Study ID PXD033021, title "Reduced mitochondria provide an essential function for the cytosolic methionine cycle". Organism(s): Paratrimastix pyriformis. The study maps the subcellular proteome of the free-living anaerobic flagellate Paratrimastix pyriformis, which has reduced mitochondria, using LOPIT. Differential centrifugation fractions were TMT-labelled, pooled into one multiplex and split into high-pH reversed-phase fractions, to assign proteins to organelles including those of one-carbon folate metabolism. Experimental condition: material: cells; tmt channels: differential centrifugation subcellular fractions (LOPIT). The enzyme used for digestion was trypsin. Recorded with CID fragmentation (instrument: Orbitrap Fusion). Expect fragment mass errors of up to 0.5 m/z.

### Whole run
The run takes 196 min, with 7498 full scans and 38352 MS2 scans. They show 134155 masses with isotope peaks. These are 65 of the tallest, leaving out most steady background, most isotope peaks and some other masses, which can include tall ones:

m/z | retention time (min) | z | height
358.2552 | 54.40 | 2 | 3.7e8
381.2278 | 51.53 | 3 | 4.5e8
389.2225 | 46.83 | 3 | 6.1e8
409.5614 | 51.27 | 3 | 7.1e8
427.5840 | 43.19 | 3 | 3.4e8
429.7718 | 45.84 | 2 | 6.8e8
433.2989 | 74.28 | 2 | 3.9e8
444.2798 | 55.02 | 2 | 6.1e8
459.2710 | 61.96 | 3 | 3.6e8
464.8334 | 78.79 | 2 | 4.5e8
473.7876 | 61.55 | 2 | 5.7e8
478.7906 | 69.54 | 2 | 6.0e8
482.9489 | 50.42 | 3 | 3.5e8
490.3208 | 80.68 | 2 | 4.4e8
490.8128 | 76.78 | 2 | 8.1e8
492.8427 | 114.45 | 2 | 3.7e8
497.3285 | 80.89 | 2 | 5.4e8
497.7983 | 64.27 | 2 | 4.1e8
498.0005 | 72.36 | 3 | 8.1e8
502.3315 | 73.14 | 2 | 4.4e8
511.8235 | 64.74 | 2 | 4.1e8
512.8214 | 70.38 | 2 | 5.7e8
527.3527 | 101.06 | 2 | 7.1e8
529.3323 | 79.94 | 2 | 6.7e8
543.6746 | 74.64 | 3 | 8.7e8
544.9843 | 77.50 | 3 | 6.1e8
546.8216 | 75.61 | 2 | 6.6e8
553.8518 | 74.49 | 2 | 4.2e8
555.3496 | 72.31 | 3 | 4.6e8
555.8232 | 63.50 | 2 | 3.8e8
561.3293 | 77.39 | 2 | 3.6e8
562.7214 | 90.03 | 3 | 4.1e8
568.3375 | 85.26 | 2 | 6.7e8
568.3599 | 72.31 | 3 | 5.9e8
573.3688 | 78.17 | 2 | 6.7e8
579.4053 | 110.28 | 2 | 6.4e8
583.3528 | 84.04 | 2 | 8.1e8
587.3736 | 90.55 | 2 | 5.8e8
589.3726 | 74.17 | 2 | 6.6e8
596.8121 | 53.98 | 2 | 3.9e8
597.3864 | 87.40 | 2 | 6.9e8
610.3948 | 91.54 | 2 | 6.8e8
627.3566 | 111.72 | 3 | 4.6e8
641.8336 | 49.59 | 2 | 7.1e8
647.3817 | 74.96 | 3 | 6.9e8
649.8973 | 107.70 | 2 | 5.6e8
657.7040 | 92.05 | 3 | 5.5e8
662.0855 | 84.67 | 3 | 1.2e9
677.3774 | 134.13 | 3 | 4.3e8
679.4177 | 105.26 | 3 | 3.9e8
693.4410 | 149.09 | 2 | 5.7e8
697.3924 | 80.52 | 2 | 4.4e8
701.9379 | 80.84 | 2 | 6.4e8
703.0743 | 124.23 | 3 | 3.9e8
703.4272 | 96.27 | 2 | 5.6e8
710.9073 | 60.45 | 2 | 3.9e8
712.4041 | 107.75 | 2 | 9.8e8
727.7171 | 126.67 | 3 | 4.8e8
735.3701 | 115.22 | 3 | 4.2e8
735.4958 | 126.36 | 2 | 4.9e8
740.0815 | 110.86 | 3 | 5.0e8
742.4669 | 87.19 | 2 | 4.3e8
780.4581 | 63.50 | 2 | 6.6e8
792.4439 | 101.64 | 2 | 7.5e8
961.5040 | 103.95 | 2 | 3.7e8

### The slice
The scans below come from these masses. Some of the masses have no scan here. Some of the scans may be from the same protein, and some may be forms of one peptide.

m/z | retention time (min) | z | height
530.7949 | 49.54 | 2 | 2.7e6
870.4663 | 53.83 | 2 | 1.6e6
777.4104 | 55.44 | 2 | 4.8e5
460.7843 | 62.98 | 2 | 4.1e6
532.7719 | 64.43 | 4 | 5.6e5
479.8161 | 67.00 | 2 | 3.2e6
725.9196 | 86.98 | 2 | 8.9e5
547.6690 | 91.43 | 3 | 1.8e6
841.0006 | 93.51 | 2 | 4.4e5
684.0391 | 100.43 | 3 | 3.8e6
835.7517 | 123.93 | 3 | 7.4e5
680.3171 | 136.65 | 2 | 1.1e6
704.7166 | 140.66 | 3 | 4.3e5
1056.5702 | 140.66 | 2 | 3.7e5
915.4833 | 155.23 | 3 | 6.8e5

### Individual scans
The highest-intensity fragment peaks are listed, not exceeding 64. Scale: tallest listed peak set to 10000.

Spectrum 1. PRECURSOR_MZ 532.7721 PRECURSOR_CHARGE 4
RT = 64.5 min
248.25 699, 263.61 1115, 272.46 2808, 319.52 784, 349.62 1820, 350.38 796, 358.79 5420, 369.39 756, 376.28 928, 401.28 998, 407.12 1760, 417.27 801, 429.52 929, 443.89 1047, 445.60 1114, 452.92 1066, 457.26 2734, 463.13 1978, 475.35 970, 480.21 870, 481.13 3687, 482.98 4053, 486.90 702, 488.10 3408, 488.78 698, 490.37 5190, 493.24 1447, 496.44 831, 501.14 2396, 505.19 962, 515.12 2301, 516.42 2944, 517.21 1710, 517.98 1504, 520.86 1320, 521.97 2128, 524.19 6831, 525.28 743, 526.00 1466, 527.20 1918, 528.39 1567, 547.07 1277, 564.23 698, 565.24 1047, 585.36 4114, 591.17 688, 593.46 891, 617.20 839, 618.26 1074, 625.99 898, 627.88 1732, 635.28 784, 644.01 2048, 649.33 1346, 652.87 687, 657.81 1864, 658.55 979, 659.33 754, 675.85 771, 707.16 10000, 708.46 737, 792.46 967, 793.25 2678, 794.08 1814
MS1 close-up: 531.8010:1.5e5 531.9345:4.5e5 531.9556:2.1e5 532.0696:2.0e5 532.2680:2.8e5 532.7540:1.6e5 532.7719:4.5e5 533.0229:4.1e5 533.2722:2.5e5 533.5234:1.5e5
Top candidate: [TMT6plex]-ELREEVALQDGDHTMR
Est. probability: 75%
Explained peaks: 407.12 = y3, 443.89 = b5++, 480.21 = y8++, 493.24 = b6++, 585.36 = b8++, 649.33 = b9++, 707.16 = b10++, 793.25 = b12++

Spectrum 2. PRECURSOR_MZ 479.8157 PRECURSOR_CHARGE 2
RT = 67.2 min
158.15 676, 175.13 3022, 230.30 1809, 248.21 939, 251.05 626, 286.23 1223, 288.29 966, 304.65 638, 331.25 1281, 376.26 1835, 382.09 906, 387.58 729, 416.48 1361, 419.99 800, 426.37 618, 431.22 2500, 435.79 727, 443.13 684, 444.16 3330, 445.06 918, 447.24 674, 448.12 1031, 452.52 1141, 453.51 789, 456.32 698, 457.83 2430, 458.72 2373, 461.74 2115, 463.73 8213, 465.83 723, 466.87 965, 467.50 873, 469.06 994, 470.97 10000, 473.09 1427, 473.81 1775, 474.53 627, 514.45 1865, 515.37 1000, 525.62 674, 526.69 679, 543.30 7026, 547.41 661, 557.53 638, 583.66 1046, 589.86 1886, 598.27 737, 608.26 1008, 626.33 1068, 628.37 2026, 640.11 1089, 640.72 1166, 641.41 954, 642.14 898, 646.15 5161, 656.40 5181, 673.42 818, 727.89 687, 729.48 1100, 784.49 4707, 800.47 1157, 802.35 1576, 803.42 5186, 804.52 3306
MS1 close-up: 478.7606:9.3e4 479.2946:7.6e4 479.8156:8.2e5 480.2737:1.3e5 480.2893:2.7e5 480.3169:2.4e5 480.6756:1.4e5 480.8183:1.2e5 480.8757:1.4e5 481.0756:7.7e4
Top candidate: [TMT6plex]-TIVLGAR
Est. probability: 70%
Explained peaks: 158.15 = y1-NH3, 175.13 = y1, 331.25 = b1, 426.37 = b2-H2O, 444.16 = b2, 445.06 = b2 isotope, 470.97 = prec-H2O++, 543.30 = b3, 628.37 = y6, 656.40 = b4, 784.49 = b6

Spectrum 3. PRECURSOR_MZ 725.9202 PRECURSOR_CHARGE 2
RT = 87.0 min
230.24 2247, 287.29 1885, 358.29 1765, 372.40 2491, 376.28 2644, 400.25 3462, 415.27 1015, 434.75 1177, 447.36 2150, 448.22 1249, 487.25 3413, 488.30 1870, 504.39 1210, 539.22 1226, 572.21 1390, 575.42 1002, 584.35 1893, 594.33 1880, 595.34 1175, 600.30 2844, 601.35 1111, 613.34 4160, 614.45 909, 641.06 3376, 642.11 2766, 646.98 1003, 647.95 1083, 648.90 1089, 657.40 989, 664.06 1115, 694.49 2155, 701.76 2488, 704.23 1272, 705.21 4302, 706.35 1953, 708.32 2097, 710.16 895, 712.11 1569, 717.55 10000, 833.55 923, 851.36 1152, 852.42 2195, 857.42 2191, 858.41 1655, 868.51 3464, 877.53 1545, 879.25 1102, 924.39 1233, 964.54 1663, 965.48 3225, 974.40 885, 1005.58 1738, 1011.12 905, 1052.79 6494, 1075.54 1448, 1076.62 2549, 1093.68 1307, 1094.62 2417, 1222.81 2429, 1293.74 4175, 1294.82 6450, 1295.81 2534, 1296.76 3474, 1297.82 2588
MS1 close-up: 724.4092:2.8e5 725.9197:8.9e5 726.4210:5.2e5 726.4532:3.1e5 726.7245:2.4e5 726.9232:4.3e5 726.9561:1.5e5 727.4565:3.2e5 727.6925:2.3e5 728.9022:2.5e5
Top candidate: [TMT6plex]-QELEQFAK[TMT6plex]
Est. probability: 99%
Explained peaks: 358.29 = b1 or y1-H2O, 376.28 = y1, 447.36 = y2, 487.25 = b2, 572.21 = a3, 594.33 = y3, 600.30 = b3, 601.35 = b3 isotope, 833.55 = y5-H2O, 851.36 = y5, 857.42 = b5, 964.54 = y6, 1075.54 = b7, 1076.62 = y7-NH3, 1093.68 = y7

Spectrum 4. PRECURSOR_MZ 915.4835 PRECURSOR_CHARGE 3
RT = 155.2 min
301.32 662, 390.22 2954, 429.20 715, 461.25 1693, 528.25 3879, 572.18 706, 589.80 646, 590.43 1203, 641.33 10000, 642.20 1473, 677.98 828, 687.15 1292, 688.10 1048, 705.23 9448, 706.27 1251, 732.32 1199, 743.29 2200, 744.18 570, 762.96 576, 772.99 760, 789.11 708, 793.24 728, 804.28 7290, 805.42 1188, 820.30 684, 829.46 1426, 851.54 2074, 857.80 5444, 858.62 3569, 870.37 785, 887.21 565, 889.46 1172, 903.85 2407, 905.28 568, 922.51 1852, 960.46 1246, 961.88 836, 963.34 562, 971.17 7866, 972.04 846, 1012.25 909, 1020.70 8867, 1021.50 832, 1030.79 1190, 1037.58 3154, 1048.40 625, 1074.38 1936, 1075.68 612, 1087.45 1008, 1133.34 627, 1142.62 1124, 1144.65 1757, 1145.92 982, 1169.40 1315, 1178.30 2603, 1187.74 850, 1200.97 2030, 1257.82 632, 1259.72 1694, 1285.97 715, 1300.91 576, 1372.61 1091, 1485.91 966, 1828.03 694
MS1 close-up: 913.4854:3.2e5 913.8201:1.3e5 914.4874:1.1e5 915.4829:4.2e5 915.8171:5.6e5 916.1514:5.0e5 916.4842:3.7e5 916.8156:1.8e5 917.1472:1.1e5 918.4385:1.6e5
Top candidate: [TMT6plex]-AGAVLPLADYGDLDGGLLVDEASQR
Est. probability: 99%
Explained peaks: 301.32 = b1, 390.22 = y3, 429.20 = b3, 461.25 = y4, 528.25 = b4, 572.18 = y5-H2O, 590.43 = y5, 641.33 = b5, 642.20 = b5 isotope, 677.98 = b12-H2O++ or y13-H2O++, 705.23 = y6, 706.27 = y6 isotope, 743.29 = b13++, 772.99 = y15++, 804.28 = y7, 805.42 = y7 isotope, 820.30 = b15-H2O++, 829.46 = b15++, 851.54 = b7, 857.80 = b16++, 922.51 = b8, 971.17 = b18++, 1020.70 = b19++, 1037.58 = b9, 1087.45 = y10, 1142.62 = b21++, 1144.65 = y11, 1169.40 = b22-H2O++, 1178.30 = b22++, 1257.82 = b11, 1259.72 = y12, 1285.97 = b24++, 1372.61 = y13 or b12, 1485.91 = b13, 1828.03 = b17

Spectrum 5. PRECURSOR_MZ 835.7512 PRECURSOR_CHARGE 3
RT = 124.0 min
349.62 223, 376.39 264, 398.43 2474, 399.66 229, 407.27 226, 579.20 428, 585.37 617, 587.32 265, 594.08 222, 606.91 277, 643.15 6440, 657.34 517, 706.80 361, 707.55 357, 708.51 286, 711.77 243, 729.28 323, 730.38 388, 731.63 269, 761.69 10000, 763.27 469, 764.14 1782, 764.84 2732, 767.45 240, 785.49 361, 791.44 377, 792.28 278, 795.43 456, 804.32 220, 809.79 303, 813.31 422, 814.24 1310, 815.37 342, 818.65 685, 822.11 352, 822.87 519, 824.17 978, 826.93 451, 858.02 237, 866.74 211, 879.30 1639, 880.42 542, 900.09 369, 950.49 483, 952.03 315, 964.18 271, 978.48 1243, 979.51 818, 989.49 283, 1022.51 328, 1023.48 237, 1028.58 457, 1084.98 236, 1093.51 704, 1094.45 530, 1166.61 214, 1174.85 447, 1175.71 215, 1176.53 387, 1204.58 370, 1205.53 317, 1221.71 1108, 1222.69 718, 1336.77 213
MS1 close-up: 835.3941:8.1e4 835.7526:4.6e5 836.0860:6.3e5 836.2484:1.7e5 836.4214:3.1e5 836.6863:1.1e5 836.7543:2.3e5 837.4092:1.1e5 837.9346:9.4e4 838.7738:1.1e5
Top candidate: [TMT6plex]-FRFDQVFDQDVGNEQIYR
Est. probability: 99%
Explained peaks: 398.43 = b4++, 579.20 = y4, 643.15 = b8++, 764.84 = b10++, 795.43 = b4, 814.24 = b11++, 879.30 = y7, 880.42 = y7 isotope, 964.18 = b14++, 978.48 = y8, 979.51 = y8 isotope, 1022.51 = b6, 1023.48 = b6 isotope, 1093.51 = y9, 1094.45 = y9 isotope, 1221.71 = y10, 1222.69 = y10 isotope

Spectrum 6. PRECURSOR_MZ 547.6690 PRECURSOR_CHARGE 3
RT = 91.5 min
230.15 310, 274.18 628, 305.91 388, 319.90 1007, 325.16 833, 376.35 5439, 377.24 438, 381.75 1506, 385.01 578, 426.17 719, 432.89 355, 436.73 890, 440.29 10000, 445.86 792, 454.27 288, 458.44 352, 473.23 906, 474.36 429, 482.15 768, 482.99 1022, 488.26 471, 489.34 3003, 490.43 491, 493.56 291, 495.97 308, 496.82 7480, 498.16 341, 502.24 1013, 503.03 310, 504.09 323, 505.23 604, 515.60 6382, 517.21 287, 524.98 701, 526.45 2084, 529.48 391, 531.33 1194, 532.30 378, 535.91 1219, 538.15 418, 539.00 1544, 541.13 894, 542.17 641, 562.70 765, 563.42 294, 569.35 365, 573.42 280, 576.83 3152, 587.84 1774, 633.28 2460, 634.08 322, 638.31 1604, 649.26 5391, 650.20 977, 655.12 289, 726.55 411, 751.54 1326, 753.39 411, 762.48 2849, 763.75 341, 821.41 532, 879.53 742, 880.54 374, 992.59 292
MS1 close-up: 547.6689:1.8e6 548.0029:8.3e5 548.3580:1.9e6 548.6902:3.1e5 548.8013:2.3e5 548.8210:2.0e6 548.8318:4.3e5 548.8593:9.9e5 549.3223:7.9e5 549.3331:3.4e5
Top candidate: [TMT6plex]-SHAILQIC[Carbamidomethyl]LK[TMT6plex]
Est. probability: 99%
Explained peaks: 319.90 = b4++, 325.16 = y3++, 376.35 = y1 or b5++, 381.75 = y4++, 426.17 = a2, 440.29 = b6++, 445.86 = y5++, 454.27 = b2, 489.34 = y2, 490.43 = y2 isotope, 496.82 = b7++, 502.24 = y6++, 576.83 = b8++, 633.28 = b9++, 638.31 = b4, 649.26 = y3, 650.20 = y3 isotope, 751.54 = b5, 762.48 = y4, 879.53 = b6, 880.54 = b6 isotope, 992.59 = b7

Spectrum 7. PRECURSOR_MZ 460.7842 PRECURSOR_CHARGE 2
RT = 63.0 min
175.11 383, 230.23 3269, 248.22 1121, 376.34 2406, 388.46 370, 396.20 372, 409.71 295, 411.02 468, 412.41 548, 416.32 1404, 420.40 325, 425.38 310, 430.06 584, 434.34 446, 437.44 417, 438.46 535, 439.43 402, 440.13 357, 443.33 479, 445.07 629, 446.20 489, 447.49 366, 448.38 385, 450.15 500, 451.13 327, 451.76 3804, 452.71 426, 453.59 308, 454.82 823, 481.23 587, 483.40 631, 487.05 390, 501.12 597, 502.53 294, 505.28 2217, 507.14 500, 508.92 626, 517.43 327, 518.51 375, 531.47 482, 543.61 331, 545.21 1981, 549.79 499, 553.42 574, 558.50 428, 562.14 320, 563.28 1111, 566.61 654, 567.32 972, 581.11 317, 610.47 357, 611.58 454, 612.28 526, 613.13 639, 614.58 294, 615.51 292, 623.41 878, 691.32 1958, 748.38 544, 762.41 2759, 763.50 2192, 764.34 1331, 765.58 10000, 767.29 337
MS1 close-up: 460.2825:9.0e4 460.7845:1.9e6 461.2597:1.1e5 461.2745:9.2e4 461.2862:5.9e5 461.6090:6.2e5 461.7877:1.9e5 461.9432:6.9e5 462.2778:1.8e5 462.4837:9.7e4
Top candidate: not identified

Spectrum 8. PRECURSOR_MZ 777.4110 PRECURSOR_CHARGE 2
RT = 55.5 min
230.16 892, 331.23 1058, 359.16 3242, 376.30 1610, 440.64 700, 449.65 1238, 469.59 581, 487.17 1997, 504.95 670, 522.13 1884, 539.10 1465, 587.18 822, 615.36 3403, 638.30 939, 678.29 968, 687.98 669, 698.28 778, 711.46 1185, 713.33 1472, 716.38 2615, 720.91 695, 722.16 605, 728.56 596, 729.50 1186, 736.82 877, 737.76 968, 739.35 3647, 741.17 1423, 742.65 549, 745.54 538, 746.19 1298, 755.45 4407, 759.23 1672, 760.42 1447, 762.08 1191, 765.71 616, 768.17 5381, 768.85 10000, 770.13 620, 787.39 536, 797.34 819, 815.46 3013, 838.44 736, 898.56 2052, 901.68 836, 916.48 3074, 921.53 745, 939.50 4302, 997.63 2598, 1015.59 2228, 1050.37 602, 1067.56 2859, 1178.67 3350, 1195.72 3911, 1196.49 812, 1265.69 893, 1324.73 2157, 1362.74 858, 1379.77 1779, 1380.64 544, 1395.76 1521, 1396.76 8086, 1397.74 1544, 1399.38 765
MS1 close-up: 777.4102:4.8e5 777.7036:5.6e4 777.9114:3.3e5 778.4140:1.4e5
Top candidate: unassigned

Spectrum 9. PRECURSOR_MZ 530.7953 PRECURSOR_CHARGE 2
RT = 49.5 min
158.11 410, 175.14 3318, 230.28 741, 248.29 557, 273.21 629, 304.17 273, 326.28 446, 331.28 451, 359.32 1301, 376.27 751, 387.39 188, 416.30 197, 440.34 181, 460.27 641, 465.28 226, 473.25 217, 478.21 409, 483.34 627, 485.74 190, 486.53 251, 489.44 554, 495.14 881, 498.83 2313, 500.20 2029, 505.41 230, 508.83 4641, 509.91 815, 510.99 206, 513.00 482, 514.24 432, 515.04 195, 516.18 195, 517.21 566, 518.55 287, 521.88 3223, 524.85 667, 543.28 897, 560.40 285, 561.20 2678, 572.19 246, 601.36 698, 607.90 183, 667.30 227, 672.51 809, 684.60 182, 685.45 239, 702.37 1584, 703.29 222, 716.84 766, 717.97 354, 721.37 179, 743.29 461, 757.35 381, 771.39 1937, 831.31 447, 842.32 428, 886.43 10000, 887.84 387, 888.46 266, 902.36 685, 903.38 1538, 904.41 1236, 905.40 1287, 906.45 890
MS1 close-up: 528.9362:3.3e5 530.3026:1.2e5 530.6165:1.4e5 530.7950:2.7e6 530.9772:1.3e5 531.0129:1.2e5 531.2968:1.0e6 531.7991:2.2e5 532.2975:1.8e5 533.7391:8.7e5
Top candidate: [TMT6plex]-ETTPLDR
Est. probability: 98%
Explained peaks: 158.11 = y1-NH3, 175.14 = y1, 273.21 = y2-NH3, 331.28 = a1, 359.32 = b1, 460.27 = b2, 483.34 = y4-NH3, 500.20 = y4, 521.88 = prec-H2O++, 543.28 = b3-H2O, 561.20 = b3, 601.36 = y5, 702.37 = y6, 703.29 = y6 isotope, 771.39 = b5, 886.43 = b6

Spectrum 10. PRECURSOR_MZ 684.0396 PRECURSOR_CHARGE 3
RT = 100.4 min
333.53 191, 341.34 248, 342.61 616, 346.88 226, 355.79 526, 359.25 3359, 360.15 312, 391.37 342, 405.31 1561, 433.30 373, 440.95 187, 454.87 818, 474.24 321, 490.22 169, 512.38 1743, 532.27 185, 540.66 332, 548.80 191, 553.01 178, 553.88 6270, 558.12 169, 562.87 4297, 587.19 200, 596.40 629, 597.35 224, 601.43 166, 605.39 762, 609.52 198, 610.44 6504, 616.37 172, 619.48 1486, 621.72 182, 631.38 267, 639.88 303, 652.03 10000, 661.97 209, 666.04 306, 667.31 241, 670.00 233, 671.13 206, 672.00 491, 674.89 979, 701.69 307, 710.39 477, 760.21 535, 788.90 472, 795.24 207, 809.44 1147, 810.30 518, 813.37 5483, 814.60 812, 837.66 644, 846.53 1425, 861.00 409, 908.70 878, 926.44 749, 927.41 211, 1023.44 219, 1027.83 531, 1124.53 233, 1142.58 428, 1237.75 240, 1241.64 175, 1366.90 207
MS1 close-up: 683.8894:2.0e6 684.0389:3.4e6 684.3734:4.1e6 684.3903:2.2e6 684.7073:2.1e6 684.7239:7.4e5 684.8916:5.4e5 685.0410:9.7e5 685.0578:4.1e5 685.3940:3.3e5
Top candidate: [TMT6plex]-EHTLVVDTIEPLDPSR
Est. probability: 99%
Explained peaks: 355.79 = b4++, 359.25 = y3 or b1, 405.31 = b5++, 454.87 = b6++ or y8-H2O++, 474.24 = y4, 512.38 = b7++, 553.88 = b8-H2O++, 562.87 = b8++, 610.44 = b9-H2O++, 619.48 = b9++, 667.31 = y6-NH3, 674.89 = b10-H2O++, 710.39 = b4, 788.90 = b12++, 809.44 = b5, 810.30 = b5 isotope, 813.37 = y7, 846.53 = y15++ or b13++, 908.70 = b6, 926.44 = y8, 927.41 = y8 isotope, 1023.44 = b7, 1142.58 = y10, 1237.75 = b9, 1241.64 = y11, 1366.90 = b10

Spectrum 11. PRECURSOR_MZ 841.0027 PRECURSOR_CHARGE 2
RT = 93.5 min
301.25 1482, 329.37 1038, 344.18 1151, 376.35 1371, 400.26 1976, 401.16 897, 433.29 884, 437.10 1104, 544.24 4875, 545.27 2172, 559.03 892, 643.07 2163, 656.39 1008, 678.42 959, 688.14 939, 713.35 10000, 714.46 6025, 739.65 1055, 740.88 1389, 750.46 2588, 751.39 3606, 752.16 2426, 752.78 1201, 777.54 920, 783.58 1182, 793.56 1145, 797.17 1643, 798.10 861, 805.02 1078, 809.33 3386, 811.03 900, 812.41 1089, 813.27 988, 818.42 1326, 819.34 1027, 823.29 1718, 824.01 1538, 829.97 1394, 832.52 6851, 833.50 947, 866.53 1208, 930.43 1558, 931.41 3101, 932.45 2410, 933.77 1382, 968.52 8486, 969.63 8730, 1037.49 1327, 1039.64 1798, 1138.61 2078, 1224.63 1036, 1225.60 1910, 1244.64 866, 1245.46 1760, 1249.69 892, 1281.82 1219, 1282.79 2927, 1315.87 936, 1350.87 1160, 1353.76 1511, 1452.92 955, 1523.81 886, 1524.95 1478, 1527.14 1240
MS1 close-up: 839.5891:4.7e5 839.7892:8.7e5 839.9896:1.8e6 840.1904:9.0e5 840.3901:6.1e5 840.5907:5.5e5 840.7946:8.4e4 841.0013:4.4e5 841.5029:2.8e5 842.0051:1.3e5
Top candidate: [TMT6plex]-VAPTDPVEVPAK[TMT6plex]
Est. probability: 45%
Explained peaks: 301.25 = a1, 329.37 = b1, 376.35 = y1, 400.26 = b2, 544.24 = y3, 545.27 = y3 isotope, 713.35 = b5, 714.46 = b5 isotope, 968.52 = y7, 1281.82 = y10

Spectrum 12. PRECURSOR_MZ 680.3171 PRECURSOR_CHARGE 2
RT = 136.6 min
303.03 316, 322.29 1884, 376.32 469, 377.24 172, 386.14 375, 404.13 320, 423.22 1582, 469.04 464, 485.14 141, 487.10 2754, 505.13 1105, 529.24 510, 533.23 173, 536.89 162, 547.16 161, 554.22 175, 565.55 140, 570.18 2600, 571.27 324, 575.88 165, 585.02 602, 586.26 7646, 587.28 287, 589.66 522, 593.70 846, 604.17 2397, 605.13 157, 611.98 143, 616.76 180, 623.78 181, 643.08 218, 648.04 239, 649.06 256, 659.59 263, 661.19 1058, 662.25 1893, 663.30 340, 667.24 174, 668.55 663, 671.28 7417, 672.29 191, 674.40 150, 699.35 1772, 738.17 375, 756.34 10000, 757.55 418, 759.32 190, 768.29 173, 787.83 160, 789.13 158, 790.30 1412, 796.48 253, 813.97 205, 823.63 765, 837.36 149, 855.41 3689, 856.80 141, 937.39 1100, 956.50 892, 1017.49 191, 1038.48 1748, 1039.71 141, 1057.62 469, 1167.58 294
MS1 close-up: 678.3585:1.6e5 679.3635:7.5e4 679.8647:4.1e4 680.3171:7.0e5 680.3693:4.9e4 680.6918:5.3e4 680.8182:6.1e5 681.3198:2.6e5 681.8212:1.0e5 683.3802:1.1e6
Top candidate: [Acetyl]-METTVGEFTFR
Est. probability: 99%
Explained peaks: 303.03 = b2, 322.29 = y2, 386.14 = b3-H2O, 404.13 = b3, 423.22 = y3, 487.10 = b4-H2O, 505.13 = b4, 529.24 = y9++, 570.18 = y4, 571.27 = y4 isotope, 586.26 = b5-H2O, 587.28 = b5-H2O isotope, 593.70 = y10++, 604.17 = b5, 605.13 = b5 isotope, 661.19 = b6, 671.28 = prec-H2O++, 699.35 = y5, 756.34 = y6, 790.30 = b7, 855.41 = y7, 937.39 = b8, 956.50 = y8, 1038.48 = b9, 1057.62 = y9, 1167.58 = b10-H2O

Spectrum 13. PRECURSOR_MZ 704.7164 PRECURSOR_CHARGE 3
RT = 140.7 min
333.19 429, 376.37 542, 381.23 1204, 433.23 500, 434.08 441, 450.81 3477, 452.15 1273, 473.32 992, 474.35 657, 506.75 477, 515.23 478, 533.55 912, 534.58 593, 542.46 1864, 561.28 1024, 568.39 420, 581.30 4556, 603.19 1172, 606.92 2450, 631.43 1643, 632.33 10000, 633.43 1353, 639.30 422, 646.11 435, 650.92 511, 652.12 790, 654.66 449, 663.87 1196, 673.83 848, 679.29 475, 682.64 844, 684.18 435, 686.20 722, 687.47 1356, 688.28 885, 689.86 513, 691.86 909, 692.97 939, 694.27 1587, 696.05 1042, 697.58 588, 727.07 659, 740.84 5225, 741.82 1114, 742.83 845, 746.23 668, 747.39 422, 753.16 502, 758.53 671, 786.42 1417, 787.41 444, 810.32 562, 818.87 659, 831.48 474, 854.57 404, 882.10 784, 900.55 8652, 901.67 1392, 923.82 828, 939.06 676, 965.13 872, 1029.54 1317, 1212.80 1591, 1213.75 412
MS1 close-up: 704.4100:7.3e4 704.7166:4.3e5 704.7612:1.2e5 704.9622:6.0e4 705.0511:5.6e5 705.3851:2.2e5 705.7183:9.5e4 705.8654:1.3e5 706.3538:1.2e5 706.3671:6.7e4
Top candidate: [TMT6plex]-FLAAPGPEAEPTVEWLR
Est. probability: 99%
Explained peaks: 450.81 = y7++, 515.23 = y8++, 542.46 = b9++, 561.28 = b3, 603.19 = y4, 606.92 = b10++, 632.33 = b4, 633.43 = b4 isotope, 663.87 = y11++, 740.84 = y13++, 786.42 = b6, 787.41 = b6 isotope, 900.55 = y7, 901.67 = y7 isotope, 1029.54 = y8

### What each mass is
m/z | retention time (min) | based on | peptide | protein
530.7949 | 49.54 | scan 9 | [TMT6plex]-ETTPLDR | Kinesin-like protein (A0ABQ8UPW0)
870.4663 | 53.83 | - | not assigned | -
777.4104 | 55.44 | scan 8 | not assigned | -
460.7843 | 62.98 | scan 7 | not assigned | -
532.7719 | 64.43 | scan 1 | [TMT6plex]-ELREEVALQDGDHTMR (uncertain) | ODAD1 central coiled coil region domain-containing protein (A0ABQ8UTX8), if the peptide is right
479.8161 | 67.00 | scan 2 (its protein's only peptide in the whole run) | [TMT6plex]-TIVLGAR (uncertain) | Carrier domain-containing protein (A0ABQ8UXD0), if the peptide is right (rests on one peptide)
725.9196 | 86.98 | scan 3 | [TMT6plex]-QELEQFAK[TMT6plex] | ODAD1 central coiled coil region domain-containing protein (A0ABQ8UTX8)
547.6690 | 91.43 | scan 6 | [TMT6plex]-SHAILQIC[Carbamidomethyl]LK[TMT6plex] | Kinesin-like protein (A0ABQ8UPW0)
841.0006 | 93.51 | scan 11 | [TMT6plex]-VAPTDPVEVPAK[TMT6plex] (only a guess) | F-box domain-containing protein (A0ABQ8UW17), if the peptide is right
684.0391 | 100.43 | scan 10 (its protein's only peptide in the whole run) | [TMT6plex]-EHTLVVDTIEPLDPSR | Prefoldin subunit 2 (A0ABQ8UT66) (rests on one peptide)
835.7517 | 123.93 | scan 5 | [TMT6plex]-FRFDQVFDQDVGNEQIYR | Kinesin-like protein (A0ABQ8UPW0)
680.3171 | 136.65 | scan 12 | [Acetyl]-METTVGEFTFR | Enolase superfamily member (A0ABQ8UQX0)
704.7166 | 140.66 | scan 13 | [TMT6plex]-FLAAPGPEAEPTVEWLR | F-box domain-containing protein (A0ABQ8UW17)
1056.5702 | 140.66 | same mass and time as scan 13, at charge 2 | [TMT6plex]-FLAAPGPEAEPTVEWLR | F-box domain-containing protein (A0ABQ8UW17)
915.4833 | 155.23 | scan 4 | [TMT6plex]-AGAVLPLADYGDLDGGLLVDEASQR | Enolase superfamily member (A0ABQ8UQX0)

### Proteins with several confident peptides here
- Scans 4 and 12: 2 peptides of Enolase superfamily member (PAPYR_2674, A0ABQ8UQX0). These scans cover residues 1-11 and 352-376 of its 2296 residues.
- Scans 5, 6 and 9: 3 peptides of Kinesin-like protein (PAPYR_3105, A0ABQ8UPW0). These scans cover residues 70-76, 180-197 and 334-343 of its 408 residues.